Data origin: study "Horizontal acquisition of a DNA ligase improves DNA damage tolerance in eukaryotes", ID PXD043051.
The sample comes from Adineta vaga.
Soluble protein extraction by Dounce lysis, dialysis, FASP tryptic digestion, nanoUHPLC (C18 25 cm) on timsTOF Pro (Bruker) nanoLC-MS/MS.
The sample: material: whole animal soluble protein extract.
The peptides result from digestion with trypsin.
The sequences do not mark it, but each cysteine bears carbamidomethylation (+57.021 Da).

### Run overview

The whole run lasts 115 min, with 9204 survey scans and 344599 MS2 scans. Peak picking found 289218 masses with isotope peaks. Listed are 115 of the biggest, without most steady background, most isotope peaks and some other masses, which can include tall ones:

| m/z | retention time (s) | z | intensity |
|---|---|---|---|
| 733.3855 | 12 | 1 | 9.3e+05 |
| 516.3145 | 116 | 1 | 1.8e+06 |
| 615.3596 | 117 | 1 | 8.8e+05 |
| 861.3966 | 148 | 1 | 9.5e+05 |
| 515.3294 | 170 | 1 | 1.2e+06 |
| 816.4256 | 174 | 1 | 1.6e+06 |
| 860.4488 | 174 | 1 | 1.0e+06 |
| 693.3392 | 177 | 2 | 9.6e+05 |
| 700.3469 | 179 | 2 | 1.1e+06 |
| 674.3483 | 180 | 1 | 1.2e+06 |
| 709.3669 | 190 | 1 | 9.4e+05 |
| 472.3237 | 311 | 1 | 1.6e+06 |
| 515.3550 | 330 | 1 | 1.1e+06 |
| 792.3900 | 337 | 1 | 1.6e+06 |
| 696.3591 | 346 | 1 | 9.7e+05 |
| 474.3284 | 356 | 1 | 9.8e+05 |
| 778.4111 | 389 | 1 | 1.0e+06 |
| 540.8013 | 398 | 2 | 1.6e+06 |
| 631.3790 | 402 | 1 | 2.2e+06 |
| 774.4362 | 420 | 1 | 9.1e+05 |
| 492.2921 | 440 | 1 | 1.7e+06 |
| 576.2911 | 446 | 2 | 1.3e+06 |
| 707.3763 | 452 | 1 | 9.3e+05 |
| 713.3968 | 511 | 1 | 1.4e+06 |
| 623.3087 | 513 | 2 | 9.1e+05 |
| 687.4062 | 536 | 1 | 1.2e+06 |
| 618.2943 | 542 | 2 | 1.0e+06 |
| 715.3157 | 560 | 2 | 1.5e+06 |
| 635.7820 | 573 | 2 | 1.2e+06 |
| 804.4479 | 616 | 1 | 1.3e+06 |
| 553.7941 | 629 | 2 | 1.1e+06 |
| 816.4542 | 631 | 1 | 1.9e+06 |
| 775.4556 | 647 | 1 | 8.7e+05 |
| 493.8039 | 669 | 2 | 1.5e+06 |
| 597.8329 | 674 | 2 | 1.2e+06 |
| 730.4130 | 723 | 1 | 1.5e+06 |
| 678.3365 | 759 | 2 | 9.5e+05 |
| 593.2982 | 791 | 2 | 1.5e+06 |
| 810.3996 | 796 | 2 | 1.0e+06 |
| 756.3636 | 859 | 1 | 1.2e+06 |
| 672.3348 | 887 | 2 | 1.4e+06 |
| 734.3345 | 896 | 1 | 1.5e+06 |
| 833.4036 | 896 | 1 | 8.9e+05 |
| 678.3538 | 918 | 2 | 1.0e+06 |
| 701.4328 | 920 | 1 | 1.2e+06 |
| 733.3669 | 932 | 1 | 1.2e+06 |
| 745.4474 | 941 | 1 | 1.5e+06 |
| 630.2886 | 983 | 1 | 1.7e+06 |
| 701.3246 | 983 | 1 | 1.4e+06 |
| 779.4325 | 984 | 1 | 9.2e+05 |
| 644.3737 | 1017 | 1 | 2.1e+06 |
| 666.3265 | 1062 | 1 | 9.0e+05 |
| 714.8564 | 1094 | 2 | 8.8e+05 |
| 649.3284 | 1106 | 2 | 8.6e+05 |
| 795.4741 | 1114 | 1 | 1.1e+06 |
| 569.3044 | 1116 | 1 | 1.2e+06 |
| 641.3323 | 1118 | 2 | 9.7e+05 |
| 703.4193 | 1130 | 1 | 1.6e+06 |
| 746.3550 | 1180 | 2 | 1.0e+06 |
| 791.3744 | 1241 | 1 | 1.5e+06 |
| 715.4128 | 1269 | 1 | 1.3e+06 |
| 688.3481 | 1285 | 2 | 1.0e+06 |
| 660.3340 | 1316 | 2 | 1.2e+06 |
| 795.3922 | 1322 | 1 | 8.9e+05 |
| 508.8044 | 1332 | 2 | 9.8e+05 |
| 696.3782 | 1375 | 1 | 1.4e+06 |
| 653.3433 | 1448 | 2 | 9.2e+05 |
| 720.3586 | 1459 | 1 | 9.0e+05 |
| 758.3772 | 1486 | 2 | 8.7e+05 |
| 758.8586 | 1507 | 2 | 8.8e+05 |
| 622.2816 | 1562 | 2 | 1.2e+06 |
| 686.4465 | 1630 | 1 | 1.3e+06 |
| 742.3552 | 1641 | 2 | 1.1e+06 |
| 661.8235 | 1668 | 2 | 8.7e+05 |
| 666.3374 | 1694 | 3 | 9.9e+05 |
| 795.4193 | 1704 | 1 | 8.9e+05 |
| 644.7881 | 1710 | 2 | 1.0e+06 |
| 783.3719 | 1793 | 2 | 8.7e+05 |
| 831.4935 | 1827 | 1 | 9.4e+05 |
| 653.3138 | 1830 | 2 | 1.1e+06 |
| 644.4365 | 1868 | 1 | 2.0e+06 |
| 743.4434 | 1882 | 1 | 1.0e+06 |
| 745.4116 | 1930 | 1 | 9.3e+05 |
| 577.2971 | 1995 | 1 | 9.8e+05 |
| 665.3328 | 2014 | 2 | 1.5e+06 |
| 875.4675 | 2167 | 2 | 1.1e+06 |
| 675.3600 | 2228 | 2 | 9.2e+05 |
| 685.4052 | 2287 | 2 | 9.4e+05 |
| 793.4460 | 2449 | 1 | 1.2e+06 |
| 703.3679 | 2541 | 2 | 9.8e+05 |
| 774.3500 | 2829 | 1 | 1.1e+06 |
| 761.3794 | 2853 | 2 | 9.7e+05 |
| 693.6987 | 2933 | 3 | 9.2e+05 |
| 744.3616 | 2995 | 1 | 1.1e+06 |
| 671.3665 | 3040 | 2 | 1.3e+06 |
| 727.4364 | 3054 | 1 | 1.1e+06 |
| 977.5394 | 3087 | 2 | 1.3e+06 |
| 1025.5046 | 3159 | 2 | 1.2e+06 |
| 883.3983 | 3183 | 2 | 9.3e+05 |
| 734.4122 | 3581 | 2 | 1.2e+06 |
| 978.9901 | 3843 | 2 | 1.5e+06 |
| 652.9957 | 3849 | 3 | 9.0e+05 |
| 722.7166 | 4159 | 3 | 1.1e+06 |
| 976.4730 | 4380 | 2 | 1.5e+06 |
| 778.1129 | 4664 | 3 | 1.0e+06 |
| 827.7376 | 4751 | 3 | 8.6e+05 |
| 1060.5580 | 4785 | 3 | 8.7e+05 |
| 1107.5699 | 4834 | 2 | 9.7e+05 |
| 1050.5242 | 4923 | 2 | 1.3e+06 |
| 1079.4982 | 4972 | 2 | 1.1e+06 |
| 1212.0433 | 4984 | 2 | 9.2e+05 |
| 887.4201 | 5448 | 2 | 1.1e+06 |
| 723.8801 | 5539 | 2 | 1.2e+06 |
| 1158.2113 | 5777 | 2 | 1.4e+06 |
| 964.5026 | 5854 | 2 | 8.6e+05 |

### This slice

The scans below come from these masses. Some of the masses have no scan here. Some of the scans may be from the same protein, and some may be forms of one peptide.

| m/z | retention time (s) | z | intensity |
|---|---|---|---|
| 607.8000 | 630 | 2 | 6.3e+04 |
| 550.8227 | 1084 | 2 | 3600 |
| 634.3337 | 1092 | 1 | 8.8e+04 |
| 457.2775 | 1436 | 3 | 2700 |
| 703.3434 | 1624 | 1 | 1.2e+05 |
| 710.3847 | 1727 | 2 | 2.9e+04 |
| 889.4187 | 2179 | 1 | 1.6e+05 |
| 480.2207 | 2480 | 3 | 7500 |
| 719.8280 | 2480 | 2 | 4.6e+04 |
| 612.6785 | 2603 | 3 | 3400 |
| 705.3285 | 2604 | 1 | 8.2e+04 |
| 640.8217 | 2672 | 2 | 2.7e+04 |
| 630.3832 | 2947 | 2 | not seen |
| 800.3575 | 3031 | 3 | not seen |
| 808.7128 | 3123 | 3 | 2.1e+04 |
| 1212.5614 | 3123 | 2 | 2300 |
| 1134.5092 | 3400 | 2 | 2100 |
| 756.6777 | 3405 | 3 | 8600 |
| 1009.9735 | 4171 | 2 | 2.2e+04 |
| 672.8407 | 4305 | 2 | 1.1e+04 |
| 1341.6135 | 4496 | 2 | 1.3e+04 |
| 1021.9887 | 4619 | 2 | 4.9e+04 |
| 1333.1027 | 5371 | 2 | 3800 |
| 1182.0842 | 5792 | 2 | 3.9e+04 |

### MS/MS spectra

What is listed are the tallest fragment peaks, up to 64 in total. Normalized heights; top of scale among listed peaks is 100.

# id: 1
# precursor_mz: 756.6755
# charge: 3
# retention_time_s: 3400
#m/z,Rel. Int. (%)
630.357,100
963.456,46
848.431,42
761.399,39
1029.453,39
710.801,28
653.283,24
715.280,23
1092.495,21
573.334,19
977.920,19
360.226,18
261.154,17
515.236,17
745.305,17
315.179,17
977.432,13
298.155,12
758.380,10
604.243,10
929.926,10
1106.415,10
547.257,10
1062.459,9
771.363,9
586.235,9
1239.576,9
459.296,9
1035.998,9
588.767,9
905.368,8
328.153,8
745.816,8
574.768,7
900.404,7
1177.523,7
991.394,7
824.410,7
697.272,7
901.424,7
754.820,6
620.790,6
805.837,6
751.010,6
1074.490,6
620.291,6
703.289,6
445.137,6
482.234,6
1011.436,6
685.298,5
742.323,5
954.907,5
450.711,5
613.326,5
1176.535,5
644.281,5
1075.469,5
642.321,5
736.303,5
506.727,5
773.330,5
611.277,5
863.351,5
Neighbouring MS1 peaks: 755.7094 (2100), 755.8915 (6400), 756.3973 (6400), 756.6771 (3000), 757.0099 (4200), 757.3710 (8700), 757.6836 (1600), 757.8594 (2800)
Peak labels:
261.15	y2 +NK
360.23	y3 +V
459.30	y4 +V
573.33	y5 +N
630.36	y6 +G
761.40	y7 +M
848.43	y8 +S
963.46	y9 +D
482.23	y9++
1092.50	y10 +E
1239.58	y11 +F
620.29	y11++
977.43	y17++
315.18	b2 +WK
642.32	b5 +PET
771.36	b6 +E
900.40	b7 +E
450.71	b7++
1029.45	b8 +E
515.24	b8++
1176.54	b9 +F
588.77	b9++
653.28	b10++ +E
710.80	b11++ +D
905.37	b15++
954.91	b16++ +V
613.33	y6-NH3
1074.49	y10-H2O
1075.47	y10-NH3
611.28	y11-H2O++
298.16	b2-NH3
1011.44	b8-H2O
644.28	b10-H2O++
745.31	b12-H2O++
745.82	b12-NH3++
751.01	prec-NH3+++
328.15	int PET
586.24	int PETEE
715.28	int PETEEE
620.79	y11++ isotope
Candidate peptides:
* WKPETEEEFEDSMGNVVNK | 0.99
Protein: Matrin-type domain-containing protein (XAT740_LOCUS22716, A0A814VCL5, Adineta ricciae)

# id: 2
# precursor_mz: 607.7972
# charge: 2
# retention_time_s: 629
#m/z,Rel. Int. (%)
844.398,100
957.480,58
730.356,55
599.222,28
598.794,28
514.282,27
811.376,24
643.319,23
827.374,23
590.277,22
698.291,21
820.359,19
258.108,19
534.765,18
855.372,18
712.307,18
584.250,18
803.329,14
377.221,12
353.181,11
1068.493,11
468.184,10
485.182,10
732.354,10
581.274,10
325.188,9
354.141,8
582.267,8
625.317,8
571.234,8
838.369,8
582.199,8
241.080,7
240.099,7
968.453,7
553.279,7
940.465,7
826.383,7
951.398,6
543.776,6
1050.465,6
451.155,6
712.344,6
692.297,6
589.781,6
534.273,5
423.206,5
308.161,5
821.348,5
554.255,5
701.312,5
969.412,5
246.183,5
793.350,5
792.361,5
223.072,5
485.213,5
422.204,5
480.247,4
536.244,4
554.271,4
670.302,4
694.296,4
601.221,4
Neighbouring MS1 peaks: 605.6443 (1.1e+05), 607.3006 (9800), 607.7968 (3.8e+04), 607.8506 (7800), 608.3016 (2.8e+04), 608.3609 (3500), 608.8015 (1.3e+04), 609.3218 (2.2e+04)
Peak labels:
246.18	y2 +VK
377.22	y3 +M
514.28	y4 +H
643.32	y5 +E
730.36	y6 +S
844.40	y7 +N
957.48	y8 +I
258.11	b2 +EQ
701.31	b6
838.37	b7 +H
969.41	b8 +M
485.21	b8++
1068.49	b9 +V
625.32	y5-H2O
712.34	y6-H2O
826.38	y7-H2O
827.37	y7-NH3
940.47	y8-NH3
534.27	y9-H2O++
534.77	y9-NH3++
240.10	b2-H2O
241.08	b2-NH3
353.18	b3-H2O
554.26	b5-H2O
820.36	b7-H2O
821.35	b7-NH3
951.40	b8-H2O
1050.47	b9-H2O
598.79	prec-H2O++
354.14	int SEH
468.18	int NSEH
485.18	int SEHM
Candidate peptides:
* EQINSEHMVK | 0.99
Protein: Matrin-type domain-containing protein (XAT740_LOCUS22716, A0A814VCL5, Adineta ricciae)

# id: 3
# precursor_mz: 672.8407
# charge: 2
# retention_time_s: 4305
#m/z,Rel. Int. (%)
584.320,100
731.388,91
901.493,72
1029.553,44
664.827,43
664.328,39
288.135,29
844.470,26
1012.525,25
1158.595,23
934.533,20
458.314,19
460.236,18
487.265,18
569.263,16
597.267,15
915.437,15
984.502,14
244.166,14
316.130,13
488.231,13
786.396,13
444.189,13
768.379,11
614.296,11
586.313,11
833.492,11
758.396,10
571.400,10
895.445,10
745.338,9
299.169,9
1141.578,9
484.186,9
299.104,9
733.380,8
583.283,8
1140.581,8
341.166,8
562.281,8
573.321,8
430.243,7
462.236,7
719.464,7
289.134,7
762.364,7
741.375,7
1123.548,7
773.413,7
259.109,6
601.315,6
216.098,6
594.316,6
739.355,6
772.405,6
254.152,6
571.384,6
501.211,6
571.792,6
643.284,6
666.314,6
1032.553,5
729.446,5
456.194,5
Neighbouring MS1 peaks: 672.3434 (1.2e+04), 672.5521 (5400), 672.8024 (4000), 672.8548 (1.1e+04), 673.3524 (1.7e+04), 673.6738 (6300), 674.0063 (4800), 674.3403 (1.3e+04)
Peak labels:
244.17	y2 +PK
430.24	y3 +W
487.27	y4 +G
584.32	y5 +P
731.39	y6 +F
844.47	y7 +I
901.49	y8 +G
1029.55	y9 +Q
1158.60	y10 +E
316.13	b2 +WE
444.19	b3 +Q
501.21	b4 +G
614.30	b5 +I
915.44	b8 +FPG
1012.53	y9-NH3
1140.58	y10-H2O
1141.58	y10-NH3
484.19	b4-NH3
597.27	b5-NH3
288.14	a2
664.33	prec-NH3++
488.23	int FPGW
664.83	prec-NH3++ isotope
Candidate peptides:
* WEQGIFPGWPK | 0.99
Protein: Matrin-type domain-containing protein (XAT740_LOCUS22716, A0A814VCL5, Adineta ricciae)

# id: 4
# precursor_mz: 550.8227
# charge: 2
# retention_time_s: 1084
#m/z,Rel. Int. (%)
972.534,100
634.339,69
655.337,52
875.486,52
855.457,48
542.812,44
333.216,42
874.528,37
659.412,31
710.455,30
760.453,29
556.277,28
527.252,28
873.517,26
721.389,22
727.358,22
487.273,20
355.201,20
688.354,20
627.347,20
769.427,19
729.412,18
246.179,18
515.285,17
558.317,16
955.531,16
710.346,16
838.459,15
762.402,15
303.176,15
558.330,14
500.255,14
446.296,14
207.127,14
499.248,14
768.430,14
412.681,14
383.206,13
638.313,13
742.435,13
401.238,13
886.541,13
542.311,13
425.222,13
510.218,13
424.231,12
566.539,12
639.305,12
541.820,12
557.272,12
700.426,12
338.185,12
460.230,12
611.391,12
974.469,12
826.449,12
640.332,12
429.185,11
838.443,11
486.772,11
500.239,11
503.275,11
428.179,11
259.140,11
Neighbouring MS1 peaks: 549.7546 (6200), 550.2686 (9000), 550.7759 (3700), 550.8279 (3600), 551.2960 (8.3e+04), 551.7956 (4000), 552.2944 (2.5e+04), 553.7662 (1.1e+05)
Peak labels:
246.18	y2 +VK
333.22	y3 +S
446.30	y4 +L
659.41	y6 +NV
760.45	y7 +T
875.49	y8 +D
972.53	y9 +P
486.77	y9++
556.28	b5
655.34	b6 +V
768.43	b7 +L
855.46	b8 +S
742.44	y7-H2O
638.31	b6-NH3
838.44	b8-NH3
627.35	a6
541.82	prec-H2O++
542.31	prec-NH3++
428.18	int PDTN
640.33	int PDTNVL
Candidate peptides:
* KPDTNVLSVK | 0.99
Protein: VWFA domain-containing protein (XAT740_LOCUS27704, A0A815BW29, Adineta ricciae)

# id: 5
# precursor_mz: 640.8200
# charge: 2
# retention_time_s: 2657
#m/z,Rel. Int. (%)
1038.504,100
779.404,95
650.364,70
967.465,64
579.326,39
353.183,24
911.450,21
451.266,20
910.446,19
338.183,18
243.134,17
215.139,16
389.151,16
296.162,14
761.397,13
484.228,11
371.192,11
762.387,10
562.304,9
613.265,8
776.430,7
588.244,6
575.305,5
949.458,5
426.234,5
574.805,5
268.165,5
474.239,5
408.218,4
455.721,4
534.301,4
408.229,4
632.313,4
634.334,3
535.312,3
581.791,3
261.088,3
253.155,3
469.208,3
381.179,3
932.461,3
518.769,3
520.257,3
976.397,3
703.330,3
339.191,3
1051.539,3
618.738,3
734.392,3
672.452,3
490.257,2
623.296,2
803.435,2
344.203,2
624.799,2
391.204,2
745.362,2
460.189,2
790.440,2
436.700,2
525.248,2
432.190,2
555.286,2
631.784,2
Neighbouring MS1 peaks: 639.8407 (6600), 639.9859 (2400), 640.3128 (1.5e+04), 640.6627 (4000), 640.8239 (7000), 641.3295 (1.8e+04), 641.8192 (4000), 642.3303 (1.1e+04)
Peak labels:
338.18	y2 +YR
451.27	y3 +I
579.33	y4 +Q
650.36	y5 +A
779.40	y6 +E
910.45	y7 +M
455.72	y7++
967.47	y8 +G
1038.50	y9 +A
243.13	b2 +EI
371.19	b4 +AG
562.30	y4-NH3
761.40	y6-H2O
949.46	y8-H2O
296.16	b3-H2O
353.18	b4-H2O
613.27	b6-H2O
215.14	a2
261.09	int ME
389.15	int AGME
460.19	int MEAQ
911.45	y7 isotope
Candidate peptides:
* EIAGMEAQIYR | 0.99
Protein: Matrin-type domain-containing protein (XAT740_LOCUS22716, A0A814VCL5, Adineta ricciae)

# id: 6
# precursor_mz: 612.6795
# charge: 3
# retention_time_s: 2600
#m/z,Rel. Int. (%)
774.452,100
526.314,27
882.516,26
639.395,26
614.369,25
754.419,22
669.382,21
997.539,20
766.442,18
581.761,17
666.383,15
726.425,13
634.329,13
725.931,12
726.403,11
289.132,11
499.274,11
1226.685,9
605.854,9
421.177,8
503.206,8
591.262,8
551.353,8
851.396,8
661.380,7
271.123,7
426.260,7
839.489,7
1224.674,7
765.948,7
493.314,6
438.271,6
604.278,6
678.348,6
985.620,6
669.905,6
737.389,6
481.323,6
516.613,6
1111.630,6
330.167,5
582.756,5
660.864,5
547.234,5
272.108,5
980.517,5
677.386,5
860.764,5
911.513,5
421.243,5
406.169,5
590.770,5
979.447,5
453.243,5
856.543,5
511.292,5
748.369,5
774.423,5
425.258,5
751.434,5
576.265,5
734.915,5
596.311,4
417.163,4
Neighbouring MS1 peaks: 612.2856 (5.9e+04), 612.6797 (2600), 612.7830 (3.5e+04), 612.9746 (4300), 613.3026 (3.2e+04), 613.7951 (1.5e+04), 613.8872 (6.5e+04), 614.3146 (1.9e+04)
Peak labels:
997.54	y8
1224.67	y10 +NI
669.38	y11++ +I
725.93	y12++ +L
774.45	y13++ +P
289.13	b2 +CK
499.27	b4 +PL
726.40	b6 +IN
839.49	b7 +I
980.52	y8-NH3
765.95	y13-NH3++
271.12	b2-H2O
272.11	b2-NH3
660.86	b11-H2O++
330.17	int D[Methyl]LS
438.27	int PLIN
Candidate peptides:
* CKPLINIEKD[Methyl]LSHVR | 0.20
* CKPLINIE[Methyl]KDLSHVR | 0.10
Same sequence; the site is what is uncertain.
Protein: Matrin-type domain-containing protein (XAT740_LOCUS22716, A0A814VCL5, Adineta ricciae), if the peptide is right

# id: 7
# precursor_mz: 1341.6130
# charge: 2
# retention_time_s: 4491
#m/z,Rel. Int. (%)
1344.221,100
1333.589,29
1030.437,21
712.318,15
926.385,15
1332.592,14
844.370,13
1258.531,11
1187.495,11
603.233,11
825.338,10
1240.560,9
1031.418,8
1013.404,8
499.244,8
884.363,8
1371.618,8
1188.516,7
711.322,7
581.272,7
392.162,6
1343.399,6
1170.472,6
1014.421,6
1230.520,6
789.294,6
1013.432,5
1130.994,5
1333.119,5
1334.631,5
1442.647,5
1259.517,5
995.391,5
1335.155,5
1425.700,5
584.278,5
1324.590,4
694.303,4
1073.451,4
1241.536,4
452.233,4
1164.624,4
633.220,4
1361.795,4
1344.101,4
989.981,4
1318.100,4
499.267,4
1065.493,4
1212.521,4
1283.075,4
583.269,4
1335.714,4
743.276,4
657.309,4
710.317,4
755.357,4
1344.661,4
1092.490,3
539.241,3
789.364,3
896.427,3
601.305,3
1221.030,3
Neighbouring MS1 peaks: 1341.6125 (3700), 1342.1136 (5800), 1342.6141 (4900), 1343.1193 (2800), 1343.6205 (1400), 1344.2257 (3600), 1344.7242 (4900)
Peak labels:
452.23	y4
581.27	y5 +E
710.32	y6 +E
825.34	y7 +D
926.39	y8 +T
1073.45	y9 +F
1187.50	y10 +N
1258.53	y11 +A
1371.62	y12 +L
1442.65	y13 +A
1092.49	y20++
1221.03	y22++ +QE
499.24	b4
844.37	b7 +TED
1030.44	b9 +GE
1240.56	b11 +PL
1170.47	y10-NH3
1212.52	y22-NH3++
583.27	b5-NH3
711.32	b6-H2O
712.32	b6-NH3
884.36	b8-NH3
1013.40	b9-NH3
1332.59	prec-H2O++
1333.12	prec-NH3++
Candidate peptides:
* QLQETEDGEPLALANFTDEEGYGR | 0.99
Protein: Matrin-type domain-containing protein (XAT740_LOCUS22716, A0A814VCL5, Adineta ricciae)

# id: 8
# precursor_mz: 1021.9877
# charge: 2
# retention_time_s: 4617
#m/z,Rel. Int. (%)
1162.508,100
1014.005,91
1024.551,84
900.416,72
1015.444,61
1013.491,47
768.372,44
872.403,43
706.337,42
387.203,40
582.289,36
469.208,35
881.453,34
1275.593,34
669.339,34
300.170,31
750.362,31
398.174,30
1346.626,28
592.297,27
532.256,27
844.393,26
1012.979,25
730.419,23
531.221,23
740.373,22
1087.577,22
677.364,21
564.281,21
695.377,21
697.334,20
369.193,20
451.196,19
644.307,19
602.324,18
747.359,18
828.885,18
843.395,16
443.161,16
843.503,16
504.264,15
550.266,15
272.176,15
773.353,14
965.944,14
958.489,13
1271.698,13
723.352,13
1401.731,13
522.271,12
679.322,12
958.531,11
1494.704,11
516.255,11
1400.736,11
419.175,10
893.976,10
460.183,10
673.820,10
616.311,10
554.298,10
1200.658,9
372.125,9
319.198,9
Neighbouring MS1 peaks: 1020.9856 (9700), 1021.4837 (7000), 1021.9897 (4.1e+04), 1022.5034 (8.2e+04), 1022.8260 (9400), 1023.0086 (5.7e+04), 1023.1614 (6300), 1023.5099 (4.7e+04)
Peak labels:
319.20	y3 +TAK
592.30	y6 +GTD
706.34	y7 +N
843.40	y8 +H
900.42	y9 +G
1015.44	y10 +D
1162.51	y11 +F
1275.59	y12 +I
1346.63	y13 +A
673.82	y13++
747.36	y14++ +F
828.89	y15++ +Y
872.40	y16++ +S
300.17	b2 +LW
387.20	b3 +S
550.27	b4 +Y
697.33	b5 +F
768.37	b6 +A
881.45	b7 +I
369.19	b3-H2O
532.26	b4-H2O
679.32	b5-H2O
750.36	b6-H2O
272.18	a2
522.27	a4
669.34	a5
740.37	a6
1012.98	prec-H2O++
398.17	int SYF
469.21	int SYFA
Candidate peptides:
* LWSYFAIFDGHNGTDTAK | 0.75

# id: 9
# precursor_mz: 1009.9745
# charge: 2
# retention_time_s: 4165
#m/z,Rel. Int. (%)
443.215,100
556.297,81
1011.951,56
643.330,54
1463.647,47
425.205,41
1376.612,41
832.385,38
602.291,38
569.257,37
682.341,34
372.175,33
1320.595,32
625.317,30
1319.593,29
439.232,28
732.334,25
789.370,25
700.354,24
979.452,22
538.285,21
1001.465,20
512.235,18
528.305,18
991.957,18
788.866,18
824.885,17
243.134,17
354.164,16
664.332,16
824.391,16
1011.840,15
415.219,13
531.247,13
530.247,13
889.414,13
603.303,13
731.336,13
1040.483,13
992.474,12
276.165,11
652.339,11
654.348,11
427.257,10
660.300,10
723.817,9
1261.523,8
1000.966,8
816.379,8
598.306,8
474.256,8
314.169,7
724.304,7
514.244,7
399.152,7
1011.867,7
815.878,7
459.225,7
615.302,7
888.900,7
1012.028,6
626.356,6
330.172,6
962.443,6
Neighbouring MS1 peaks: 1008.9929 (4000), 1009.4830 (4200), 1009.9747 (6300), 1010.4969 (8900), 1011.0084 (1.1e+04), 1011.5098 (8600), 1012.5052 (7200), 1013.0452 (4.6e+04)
Peak labels: none made
Candidate peptides: no confident match

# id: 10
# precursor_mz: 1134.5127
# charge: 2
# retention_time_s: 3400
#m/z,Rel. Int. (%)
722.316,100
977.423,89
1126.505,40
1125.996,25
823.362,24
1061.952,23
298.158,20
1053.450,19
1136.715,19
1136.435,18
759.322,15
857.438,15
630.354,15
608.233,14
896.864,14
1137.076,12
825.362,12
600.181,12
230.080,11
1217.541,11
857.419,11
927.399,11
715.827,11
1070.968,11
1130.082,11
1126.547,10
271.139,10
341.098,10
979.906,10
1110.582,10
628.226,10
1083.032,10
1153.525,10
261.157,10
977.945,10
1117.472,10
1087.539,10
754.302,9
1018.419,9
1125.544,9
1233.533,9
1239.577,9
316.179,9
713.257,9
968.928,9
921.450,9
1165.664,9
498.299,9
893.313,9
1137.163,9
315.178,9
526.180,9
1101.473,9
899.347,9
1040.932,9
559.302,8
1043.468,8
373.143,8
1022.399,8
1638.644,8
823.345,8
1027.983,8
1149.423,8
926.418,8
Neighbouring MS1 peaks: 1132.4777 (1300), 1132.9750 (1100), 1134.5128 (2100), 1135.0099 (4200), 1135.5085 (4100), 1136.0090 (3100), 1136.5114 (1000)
The same neutral mass as scan 1, in a different charge state and at about the same time. Recurring here: scan 1's b2, y2, y6, y11 and y17++.
Peak labels:
261.16	y2 +NK
630.35	y6
1239.58	y11
977.42	y17++
315.18	b2 +WK
754.30	b12++
1638.64	b13 +M
968.93	y17-NH3++
298.16	b2-NH3
896.86	b15-NH3++
1126.00	prec-NH3++
271.14	int GNV
1126.51	prec-NH3++ isotope
Candidate peptides:
* WKPETEEEFEDSMGNVVNK | 0.90
Protein: Matrin-type domain-containing protein (XAT740_LOCUS22716, A0A814VCL5, Adineta ricciae)

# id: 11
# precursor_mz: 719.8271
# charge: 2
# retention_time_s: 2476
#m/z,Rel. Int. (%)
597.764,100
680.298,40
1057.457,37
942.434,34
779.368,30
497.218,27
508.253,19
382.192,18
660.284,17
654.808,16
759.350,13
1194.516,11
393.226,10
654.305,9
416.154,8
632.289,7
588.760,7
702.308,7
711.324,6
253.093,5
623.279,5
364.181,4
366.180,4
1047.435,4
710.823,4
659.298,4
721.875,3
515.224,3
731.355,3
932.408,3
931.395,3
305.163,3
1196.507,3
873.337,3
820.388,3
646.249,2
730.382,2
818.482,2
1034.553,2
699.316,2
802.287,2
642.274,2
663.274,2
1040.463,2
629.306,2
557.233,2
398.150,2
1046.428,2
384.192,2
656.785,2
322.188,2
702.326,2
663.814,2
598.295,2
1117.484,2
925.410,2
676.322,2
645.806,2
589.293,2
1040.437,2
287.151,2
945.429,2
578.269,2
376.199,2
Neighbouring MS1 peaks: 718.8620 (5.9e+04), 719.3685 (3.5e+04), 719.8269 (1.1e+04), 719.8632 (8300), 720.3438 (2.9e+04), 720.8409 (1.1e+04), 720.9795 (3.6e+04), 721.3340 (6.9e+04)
Peak labels:
322.19	y2 +FR
393.23	y3 +A
508.25	y4 +D
623.28	y5 +D
680.30	y6 +G
779.37	y7 +V
942.43	y8 +Y
1057.46	y9 +D
1194.52	y10 +H
597.76	y10++
654.31	y11++ +L
382.19	b3 +MLH
497.22	b4 +D
660.28	b5 +Y
759.35	b6 +V
931.40	b8 +GD
1046.43	b9 +D
305.16	y2-NH3
376.20	y3-NH3
663.27	y6-NH3
925.41	y8-NH3
1040.44	y9-NH3
588.76	y10-H2O++
364.18	b3-H2O
642.27	b5-H2O
632.29	a5
731.36	a6
710.82	prec-H2O++
253.09	int HD
366.18	int LHD
416.15	int HDY
515.22	int HDYV
711.32	prec-H2O++ isotope
Candidate peptides:
* MLHDYVGDDAFR | 0.75

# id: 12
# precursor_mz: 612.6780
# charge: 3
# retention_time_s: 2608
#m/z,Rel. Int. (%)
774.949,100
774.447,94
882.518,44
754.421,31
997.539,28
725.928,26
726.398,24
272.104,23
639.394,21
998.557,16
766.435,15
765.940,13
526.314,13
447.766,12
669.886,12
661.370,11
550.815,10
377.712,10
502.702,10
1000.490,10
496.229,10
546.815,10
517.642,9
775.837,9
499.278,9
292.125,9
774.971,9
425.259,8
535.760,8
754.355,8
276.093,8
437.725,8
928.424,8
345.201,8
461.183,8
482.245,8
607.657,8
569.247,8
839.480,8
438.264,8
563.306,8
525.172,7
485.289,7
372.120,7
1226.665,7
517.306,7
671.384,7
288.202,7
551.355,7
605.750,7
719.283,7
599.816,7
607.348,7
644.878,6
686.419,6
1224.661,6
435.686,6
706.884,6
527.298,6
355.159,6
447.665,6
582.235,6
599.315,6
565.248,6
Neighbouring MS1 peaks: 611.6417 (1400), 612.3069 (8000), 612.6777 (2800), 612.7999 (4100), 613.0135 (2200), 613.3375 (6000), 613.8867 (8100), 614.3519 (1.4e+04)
Peak labels:
288.20	y2 +VR[Methyl]
425.26	y3 +H
997.54	y8
1224.66	y10 +NI
725.93	y12++ +LI
774.45	y13++ +P
499.28	b4
726.40	b6 +IN
839.48	b7 +I
546.82	y9-H2O++
765.94	y13-NH3++
272.10	b2-NH3
482.25	b4-NH3
551.36	int PLINI
766.44	y13-NH3++ isotope
774.95	y13++ isotope
Candidate peptides:
* CKPLINIEKDLSHVR[Methyl] | 0.35
* CKPLINIEKD[Methyl]LSHVR | 0.30
* CKPLINIE[Methyl]KDLSHVR | 0.15
Same sequence; the site is what is uncertain.
Protein: Matrin-type domain-containing protein (XAT740_LOCUS22716, A0A814VCL5, Adineta ricciae), if the peptide is right

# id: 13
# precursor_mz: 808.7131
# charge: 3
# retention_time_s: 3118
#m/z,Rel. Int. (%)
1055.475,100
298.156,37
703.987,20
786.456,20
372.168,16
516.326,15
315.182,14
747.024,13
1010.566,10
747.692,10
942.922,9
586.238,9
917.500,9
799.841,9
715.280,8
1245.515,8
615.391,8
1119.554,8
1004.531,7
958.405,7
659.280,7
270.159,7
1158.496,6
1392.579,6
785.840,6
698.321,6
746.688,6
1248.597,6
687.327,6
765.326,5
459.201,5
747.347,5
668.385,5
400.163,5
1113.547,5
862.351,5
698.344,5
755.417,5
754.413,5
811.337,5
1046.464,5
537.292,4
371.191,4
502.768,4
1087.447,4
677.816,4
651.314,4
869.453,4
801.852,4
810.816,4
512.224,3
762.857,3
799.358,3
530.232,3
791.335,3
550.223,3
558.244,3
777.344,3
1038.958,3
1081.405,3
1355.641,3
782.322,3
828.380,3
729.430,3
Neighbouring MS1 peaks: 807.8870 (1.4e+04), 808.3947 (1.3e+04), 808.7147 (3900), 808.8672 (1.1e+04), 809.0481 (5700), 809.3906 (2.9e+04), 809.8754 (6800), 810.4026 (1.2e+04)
Relative to scan 10, the neutral mass is about 156.11 Da heavier. Recurring here: scan 10's b2. Moved by the same mass, divided by the ion's charge: scan 10's y6 to 786.46 (y7 here), y17++ to 1055.48 (y18++ here).
Peak labels:
516.33	y4
615.39	y5 +V
729.43	y6 +N
786.46	y7 +G
917.50	y8 +M
1004.53	y9 +S
502.77	y9++
1119.55	y10 +D
1248.60	y11 +E
698.34	y12++ +F
762.86	y13++ +E
1055.48	y18++
703.99	y18+++
746.69	y19+++ +K
315.18	b2 +WK
1046.46	y18-H2O++
298.16	b2-NH3
1158.50	b9-H2O
586.24	int PETEE
715.28	int PETEEE
747.02	y19+++ isotope
Candidate peptides:
* WKPETEEEFEDSMGNVVNKR | 0.99
Protein: Matrin-type domain-containing protein (XAT740_LOCUS22716, A0A814VCL5, Adineta ricciae)
Probable second peptide in the scan: SHFSAEFCDFVDR (2+, m/z 808.85): b3 372.17, b4 459.20, b5 530.23, b6 659.28, y6 811.34, y7 958.41, b9 1081.41, y8 1087.45, y10 1245.52, y11 1392.58

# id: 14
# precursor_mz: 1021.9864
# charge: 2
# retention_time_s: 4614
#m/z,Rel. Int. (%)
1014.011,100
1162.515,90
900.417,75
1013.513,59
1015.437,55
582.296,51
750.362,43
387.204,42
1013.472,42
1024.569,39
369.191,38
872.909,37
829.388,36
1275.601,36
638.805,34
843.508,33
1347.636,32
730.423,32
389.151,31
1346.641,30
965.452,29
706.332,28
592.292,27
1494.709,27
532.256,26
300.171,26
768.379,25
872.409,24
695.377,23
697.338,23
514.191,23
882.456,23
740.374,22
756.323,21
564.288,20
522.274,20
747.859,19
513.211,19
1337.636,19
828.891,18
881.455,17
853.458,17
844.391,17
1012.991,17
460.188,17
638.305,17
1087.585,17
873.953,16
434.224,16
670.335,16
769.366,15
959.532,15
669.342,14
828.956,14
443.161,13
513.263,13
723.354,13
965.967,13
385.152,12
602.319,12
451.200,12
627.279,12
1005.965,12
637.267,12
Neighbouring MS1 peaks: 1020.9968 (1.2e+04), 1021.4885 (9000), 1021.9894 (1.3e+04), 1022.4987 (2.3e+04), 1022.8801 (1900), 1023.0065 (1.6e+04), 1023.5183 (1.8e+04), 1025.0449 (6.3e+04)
Peak labels:
434.22	y4
592.29	y6 +GT
706.33	y7 +N
900.42	y9 +GH
1015.44	y10 +D
1162.52	y11 +F
1275.60	y12 +I
638.31	y12++
1346.64	y13 +A
828.89	y15++ +YF
872.41	y16++ +S
965.45	y17++ +W
300.17	b2 +LW
387.20	b3 +S
697.34	b5 +YF
768.38	b6 +A
881.46	b7 +I
1337.64	b11
369.19	b3-H2O
532.26	b4-H2O
750.36	b6-H2O
669.34	a5
853.46	a7
1012.99	prec-H2O++
1013.47	prec-NH3++
872.91	y16++ isotope
1347.64	y13 isotope
Candidate peptides:
* LWSYFAIFDGHNGTDTAK | 0.75

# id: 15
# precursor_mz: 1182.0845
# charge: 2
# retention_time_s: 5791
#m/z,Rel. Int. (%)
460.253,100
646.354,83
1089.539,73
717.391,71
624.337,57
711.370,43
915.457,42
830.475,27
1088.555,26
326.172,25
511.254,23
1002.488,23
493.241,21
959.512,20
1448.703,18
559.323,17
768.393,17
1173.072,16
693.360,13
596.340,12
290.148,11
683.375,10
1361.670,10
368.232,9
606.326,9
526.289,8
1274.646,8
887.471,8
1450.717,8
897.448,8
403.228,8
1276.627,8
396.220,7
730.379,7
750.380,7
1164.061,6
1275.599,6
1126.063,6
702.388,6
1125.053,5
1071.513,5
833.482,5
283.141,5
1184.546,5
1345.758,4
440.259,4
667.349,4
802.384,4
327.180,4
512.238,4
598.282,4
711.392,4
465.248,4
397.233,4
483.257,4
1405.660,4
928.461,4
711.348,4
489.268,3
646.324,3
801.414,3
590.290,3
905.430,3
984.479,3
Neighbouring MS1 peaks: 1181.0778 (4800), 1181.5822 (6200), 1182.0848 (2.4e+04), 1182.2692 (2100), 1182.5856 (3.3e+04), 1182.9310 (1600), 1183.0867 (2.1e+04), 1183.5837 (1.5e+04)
Peak labels:
290.15	y2 +DR
403.23	y3 +L
460.25	y4 +G
559.32	y5 +V
646.35	y6 +S
717.39	y7 +A
830.48	y8 +L
959.51	y9 +E
1088.56	y10 +E
1274.65	y11 +W
1361.67	y12 +S
1448.70	y13 +S
984.48	y18++
1125.05	y21++ +APL
283.14	b4
396.22	b5 +L
511.25	b6 +D
624.34	b7 +L
711.37	b8 +S
768.39	b9 +G
915.46	b10 +F
1002.49	b11 +S
1089.54	b12 +S
1275.60	b13 +W
493.24	b6-H2O
606.33	b7-H2O
693.36	b8-H2O
750.38	b9-H2O
897.45	b10-H2O
1071.51	b12-H2O
368.23	a5
483.26	a6
596.34	a7
683.38	a8
887.47	a10
1173.07	prec-H2O++
326.17	int PLD
526.29	int PLDLS
Candidate peptides:
* GGAPLDLSGFSSWEELASVGLDR | 0.99
Protein: Matrin-type domain-containing protein (XAT740_LOCUS22716, A0A814VCL5, Adineta ricciae)

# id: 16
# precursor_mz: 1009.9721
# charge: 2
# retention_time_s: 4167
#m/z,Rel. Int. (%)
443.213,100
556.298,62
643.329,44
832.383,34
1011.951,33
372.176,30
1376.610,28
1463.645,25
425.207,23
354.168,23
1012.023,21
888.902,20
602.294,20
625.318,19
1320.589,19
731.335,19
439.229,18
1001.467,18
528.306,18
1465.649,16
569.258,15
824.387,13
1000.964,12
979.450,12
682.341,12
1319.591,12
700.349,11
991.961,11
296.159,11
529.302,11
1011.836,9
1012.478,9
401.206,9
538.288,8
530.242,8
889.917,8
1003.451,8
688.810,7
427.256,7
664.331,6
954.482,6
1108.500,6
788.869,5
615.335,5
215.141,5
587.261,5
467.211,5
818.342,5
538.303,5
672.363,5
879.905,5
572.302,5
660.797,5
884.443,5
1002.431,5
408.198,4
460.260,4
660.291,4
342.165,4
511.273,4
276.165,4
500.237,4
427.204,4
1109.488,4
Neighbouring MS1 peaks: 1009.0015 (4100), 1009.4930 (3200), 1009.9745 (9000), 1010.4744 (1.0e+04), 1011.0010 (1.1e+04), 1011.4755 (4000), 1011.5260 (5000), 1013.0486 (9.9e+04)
Peak labels: none made
Candidate peptides: no confident match

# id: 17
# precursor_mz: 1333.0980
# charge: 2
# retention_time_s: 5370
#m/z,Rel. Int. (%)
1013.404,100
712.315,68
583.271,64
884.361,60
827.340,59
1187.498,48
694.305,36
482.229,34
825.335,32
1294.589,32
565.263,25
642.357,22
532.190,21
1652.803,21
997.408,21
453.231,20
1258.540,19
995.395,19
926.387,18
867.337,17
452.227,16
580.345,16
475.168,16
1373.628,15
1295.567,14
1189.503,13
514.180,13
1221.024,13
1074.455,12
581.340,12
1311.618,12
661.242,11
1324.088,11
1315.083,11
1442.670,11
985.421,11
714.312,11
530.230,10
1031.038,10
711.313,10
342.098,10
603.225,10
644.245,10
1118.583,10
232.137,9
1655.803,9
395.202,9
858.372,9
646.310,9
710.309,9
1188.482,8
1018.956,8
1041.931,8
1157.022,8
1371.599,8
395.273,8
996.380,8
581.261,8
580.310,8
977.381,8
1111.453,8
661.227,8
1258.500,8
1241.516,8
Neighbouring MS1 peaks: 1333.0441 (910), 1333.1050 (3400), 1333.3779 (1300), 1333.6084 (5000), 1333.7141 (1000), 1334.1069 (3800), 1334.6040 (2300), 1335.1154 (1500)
Compared with scan 7, this peptide measures about 17.03 Da lighter. Recurring here: scan 7's y6, y7, y8, y10, y11, y12, y13 and y22++. Moved by the same mass: that scan's b7 to 827.34, b9 to 1013.40.
Peak labels:
232.14	y2 +GR
395.20	y3 +Y
452.23	y4 +G
581.26	y5 +E
710.31	y6 +E
825.34	y7 +D
926.39	y8 +T
1187.50	y10 +NF
1258.54	y11 +A
1371.60	y12 +L
1442.67	y13 +A
1652.80	y15 +PL
1157.02	y21++
1221.02	y22++ +Q
482.23	b4
583.27	b5 +T
712.32	b6 +E
827.34	b7 +D
884.36	b8 +G
1013.40	b9 +E
1294.59	b12 +PLA
1241.52	y11-NH3
565.26	b5-H2O
694.31	b6-H2O
867.34	b8-NH3
995.40	b9-H2O
996.38	b9-NH3
1324.09	prec-H2O++
475.17	int ETED
580.35	int PLALAN
Candidate peptides:
* [Gln->pyro-Glu]-QLQETEDGEPLALANFTDEEGYGR | 0.99
Protein: Matrin-type domain-containing protein (XAT740_LOCUS22716, A0A814VCL5, Adineta ricciae)

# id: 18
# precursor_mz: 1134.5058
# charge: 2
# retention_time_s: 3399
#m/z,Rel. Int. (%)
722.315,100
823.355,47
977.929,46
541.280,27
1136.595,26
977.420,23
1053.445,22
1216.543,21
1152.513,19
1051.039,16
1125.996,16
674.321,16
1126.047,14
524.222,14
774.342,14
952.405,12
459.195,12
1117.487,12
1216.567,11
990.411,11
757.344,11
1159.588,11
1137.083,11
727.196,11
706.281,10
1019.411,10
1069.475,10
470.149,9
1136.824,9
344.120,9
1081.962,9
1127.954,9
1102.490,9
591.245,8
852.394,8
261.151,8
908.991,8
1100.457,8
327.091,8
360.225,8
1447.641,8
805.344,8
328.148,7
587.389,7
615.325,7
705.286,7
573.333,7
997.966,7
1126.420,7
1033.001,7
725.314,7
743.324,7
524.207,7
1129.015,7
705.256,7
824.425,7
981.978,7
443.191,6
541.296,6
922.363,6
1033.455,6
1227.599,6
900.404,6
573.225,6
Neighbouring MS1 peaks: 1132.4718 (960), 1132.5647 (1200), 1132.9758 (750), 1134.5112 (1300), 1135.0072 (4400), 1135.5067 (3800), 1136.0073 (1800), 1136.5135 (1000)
The same neutral mass as scan 1, in a different charge state and at about the same time. The peaks in common include scan 1's b7, y2, y3, y5 and y17++.
Peak labels:
261.15	y2 +NK
360.23	y3 +V
573.33	y5 +NV
977.42	y17++
541.28	b4
900.40	b7 +TEE
805.34	y14-NH3++
1126.00	prec-NH3++
977.93	y17++ isotope
Candidate peptides:
* WKPETEEEFEDSMGNVVNK | 0.90
Protein: Matrin-type domain-containing protein (XAT740_LOCUS22716, A0A814VCL5, Adineta ricciae)

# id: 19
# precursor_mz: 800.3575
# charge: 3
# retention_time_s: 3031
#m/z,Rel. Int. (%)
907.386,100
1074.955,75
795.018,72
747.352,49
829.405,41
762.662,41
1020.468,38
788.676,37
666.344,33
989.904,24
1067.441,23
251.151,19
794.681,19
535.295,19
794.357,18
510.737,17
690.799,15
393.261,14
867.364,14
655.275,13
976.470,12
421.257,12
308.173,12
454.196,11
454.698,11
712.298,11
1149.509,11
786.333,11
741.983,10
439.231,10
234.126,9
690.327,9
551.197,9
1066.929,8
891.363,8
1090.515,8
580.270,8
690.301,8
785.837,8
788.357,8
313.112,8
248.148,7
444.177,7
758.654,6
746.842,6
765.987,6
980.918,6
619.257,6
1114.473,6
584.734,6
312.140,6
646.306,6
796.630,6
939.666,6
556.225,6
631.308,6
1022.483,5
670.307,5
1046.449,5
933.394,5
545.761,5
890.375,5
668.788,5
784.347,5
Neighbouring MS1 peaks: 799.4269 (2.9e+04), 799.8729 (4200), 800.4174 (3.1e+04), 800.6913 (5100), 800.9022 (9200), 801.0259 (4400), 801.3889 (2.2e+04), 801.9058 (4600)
Peak labels:
439.23	y3 +TYR
690.33	y5 +NH
747.35	y6 +G
907.39	y7 +C
454.20	y7++
1020.47	y8 +I
510.74	y8++
1149.51	y9 +E
655.28	y10++ +C
712.30	y11++ +N
785.84	y12++ +F
867.36	y13++ +Y
989.90	y15++ +NM
1046.45	y16++ +L
1074.96	y17++ +G
762.66	y18+++ +H
251.15	b2 +LH
308.17	b3 +G
421.26	b4 +L
535.30	b5 +N
666.34	b6 +M
829.41	b7 +Y
976.47	b8 +F
1090.52	b9 +N
545.76	b9++
690.30	b11++ +CE
746.84	b12++ +I
980.92	b16++
393.26	a4
794.36	prec-H2O+++
794.68	prec-NH3+++
551.20	int FNCE
556.23	int NMYF
454.70	y7++ isotope
786.33	y12++ isotope
Candidate peptides:
* LHGLNMYFNCEICGNHTYR | 0.99
Protein: Matrin-type domain-containing protein (XAT740_LOCUS22716, A0A814VCL5, Adineta ricciae)

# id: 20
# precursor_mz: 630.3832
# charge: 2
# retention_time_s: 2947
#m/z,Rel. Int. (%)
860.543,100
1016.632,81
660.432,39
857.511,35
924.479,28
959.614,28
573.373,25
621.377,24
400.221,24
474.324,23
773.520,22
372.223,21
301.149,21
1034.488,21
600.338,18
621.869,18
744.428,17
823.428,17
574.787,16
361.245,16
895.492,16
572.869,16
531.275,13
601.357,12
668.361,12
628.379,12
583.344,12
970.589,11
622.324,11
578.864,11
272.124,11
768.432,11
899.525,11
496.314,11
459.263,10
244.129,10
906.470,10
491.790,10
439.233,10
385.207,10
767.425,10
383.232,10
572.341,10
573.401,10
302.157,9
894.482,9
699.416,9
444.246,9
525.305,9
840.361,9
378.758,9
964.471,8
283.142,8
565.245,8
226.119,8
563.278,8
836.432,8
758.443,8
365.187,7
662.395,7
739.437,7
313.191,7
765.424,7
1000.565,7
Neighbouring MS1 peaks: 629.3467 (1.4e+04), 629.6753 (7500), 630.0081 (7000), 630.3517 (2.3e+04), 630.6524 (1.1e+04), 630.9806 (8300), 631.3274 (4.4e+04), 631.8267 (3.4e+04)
Peak labels:
361.25	y3 +TIK
474.32	y4 +I
573.40	y5 +V
660.43	y6 +S
773.52	y7 +I
860.54	y8 +S
959.61	y9 +V
1016.63	y10 +G
572.87	y11++ +K
244.13	b2 +DK
301.15	b3 +G
400.22	b4 +V
600.34	b6 +SI
899.53	b9 +SVI
1000.57	b10 +T
226.12	b2-H2O
283.14	b3-H2O
768.43	b8-H2O
385.21	b8-NH3++
491.79	b10-H2O++
372.22	a4
572.34	a6
621.38	prec-H2O++
621.87	prec-NH3++
Candidate peptides:
* DKGVSISVITIK | 0.99
Protein: VWFA domain-containing protein (XAT740_LOCUS27704, A0A815BW29, Adineta ricciae)

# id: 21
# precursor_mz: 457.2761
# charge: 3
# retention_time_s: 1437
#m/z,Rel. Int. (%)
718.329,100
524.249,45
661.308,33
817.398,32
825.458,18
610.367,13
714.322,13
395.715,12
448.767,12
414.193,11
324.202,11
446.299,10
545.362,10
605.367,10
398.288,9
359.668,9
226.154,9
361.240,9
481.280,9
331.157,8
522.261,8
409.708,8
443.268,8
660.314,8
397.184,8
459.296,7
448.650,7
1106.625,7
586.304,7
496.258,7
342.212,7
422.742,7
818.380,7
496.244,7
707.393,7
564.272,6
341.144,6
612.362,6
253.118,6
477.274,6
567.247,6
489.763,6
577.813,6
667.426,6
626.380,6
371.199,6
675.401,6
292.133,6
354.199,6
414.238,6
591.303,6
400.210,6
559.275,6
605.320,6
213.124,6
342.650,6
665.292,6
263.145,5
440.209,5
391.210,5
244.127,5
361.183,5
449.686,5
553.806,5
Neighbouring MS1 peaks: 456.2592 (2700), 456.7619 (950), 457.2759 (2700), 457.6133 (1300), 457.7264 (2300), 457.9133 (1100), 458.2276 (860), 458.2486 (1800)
Peak labels:
446.30	y4
545.36	y5 +V
398.29	b3 +LRK
610.37	b5 +PD
825.46	b7 +TN
612.36	b11++
1106.63	b10-H2O
Candidate peptides:
* LRKPDTNVLSVK | 0.90
Protein: VWFA domain-containing protein (XAT740_LOCUS27704, A0A815BW29, Adineta ricciae)

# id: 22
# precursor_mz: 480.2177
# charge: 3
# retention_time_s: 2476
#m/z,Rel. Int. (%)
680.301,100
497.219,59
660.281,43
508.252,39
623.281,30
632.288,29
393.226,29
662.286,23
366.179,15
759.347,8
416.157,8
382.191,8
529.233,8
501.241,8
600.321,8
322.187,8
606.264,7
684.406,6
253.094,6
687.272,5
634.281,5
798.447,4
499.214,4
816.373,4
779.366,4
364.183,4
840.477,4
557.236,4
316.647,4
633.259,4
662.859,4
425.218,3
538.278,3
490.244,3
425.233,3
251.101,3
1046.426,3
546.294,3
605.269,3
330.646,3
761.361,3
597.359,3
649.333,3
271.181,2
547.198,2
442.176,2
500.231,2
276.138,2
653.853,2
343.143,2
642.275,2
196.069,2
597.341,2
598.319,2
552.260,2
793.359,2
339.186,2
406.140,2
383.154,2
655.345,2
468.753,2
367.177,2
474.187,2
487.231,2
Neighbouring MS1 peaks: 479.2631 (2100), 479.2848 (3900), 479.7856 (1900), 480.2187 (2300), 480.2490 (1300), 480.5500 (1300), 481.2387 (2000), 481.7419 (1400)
Peak labels:
322.19	y2 +FR
393.23	y3 +A
508.25	y4 +D
623.28	y5 +D
680.30	y6 +G
779.37	y7 +V
529.23	y9++ +DY
382.19	b3 +MLH
497.22	b4 +D
660.28	b5 +Y
330.65	b5++
759.35	b6 +V
816.37	b7 +G
1046.43	b9 +DD
490.24	y4-H2O
605.27	y5-H2O
662.29	y6-H2O
761.36	y7-H2O
364.18	b3-H2O
642.28	b5-H2O
632.29	a5
253.09	int HD
366.18	int LHD
416.16	int HDY
Candidate peptides:
* MLHDYVGDDAFR | 0.75

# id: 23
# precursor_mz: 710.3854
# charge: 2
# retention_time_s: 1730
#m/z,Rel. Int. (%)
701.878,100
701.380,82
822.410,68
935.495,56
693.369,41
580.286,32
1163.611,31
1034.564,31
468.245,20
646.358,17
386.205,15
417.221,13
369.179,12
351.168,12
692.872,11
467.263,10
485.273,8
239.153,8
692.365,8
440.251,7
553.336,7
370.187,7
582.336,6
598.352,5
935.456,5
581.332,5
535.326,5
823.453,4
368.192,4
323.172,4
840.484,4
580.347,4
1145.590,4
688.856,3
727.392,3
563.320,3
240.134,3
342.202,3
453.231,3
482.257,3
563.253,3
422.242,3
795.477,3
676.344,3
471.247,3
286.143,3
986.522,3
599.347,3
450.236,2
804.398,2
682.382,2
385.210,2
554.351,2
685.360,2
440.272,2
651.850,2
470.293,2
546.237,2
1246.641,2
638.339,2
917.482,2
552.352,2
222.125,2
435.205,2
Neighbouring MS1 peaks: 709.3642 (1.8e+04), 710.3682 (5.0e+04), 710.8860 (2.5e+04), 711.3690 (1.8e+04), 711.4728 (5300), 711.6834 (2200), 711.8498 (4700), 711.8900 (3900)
Peak labels: none made
Candidate peptides: no reliable match

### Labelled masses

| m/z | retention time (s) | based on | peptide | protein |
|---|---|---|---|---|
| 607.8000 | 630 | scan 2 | EQINSEHMVK | Matrin-type domain-containing protein (A0A814VCL5) |
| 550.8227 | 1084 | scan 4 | KPDTNVLSVK | VWFA domain-containing protein (A0A815BW29) |
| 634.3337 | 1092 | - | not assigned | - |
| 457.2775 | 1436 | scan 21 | LRKPDTNVLSVK | VWFA domain-containing protein (A0A815BW29) |
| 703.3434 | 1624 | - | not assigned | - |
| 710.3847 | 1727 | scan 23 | not assigned | - |
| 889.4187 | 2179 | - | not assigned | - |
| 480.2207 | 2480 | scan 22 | MLHDYVGDDAFR (uncertain) | - |
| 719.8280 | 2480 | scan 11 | MLHDYVGDDAFR (uncertain) | - |
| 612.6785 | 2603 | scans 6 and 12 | CKPLINIEKDLSHVR[Methyl] (only a guess) | Matrin-type domain-containing protein (A0A814VCL5), if the peptide is right |
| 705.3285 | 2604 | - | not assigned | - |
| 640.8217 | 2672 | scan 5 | EIAGMEAQIYR | Matrin-type domain-containing protein (A0A814VCL5) |
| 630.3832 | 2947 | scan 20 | DKGVSISVITIK | VWFA domain-containing protein (A0A815BW29) |
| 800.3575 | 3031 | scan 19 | LHGLNMYFNCEICGNHTYR | Matrin-type domain-containing protein (A0A814VCL5) |
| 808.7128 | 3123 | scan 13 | WKPETEEEFEDSMGNVVNKR | Matrin-type domain-containing protein (A0A814VCL5) |
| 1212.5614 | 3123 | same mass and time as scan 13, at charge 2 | WKPETEEEFEDSMGNVVNKR | Matrin-type domain-containing protein (A0A814VCL5) |
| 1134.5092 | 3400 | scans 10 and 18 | WKPETEEEFEDSMGNVVNK | Matrin-type domain-containing protein (A0A814VCL5) |
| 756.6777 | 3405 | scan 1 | WKPETEEEFEDSMGNVVNK | Matrin-type domain-containing protein (A0A814VCL5) |
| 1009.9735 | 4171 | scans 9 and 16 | not assigned | - |
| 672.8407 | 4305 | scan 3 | WEQGIFPGWPK | Matrin-type domain-containing protein (A0A814VCL5) |
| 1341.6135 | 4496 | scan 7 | QLQETEDGEPLALANFTDEEGYGR | Matrin-type domain-containing protein (A0A814VCL5) |
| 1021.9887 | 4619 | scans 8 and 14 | LWSYFAIFDGHNGTDTAK (uncertain) | - |
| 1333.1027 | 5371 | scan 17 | [Gln->pyro-Glu]-QLQETEDGEPLALANFTDEEGYGR | Matrin-type domain-containing protein (A0A814VCL5) |
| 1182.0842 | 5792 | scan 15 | GGAPLDLSGFSSWEELASVGLDR | Matrin-type domain-containing protein (A0A814VCL5) |

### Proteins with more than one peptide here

- Scans 1, 2, 3, 5, 7, 10, 13, 15, 17, 18 and 19: 8 peptides of Matrin-type domain-containing protein (XAT740_LOCUS22716, A0A814VCL5, Adineta ricciae). These scans cover residues 37-46, 118-141, 225-235, 244-266, 324-334, 407-425 and 479-498 of its 509 residues. Scans 6 and 12 may belong here too.
- Scans 4, 20 and 21: 3 peptides of VWFA domain-containing protein (XAT740_LOCUS27704, A0A815BW29, Adineta ricciae). These scans cover residues 66-77 and 383-394 of its 797 residues.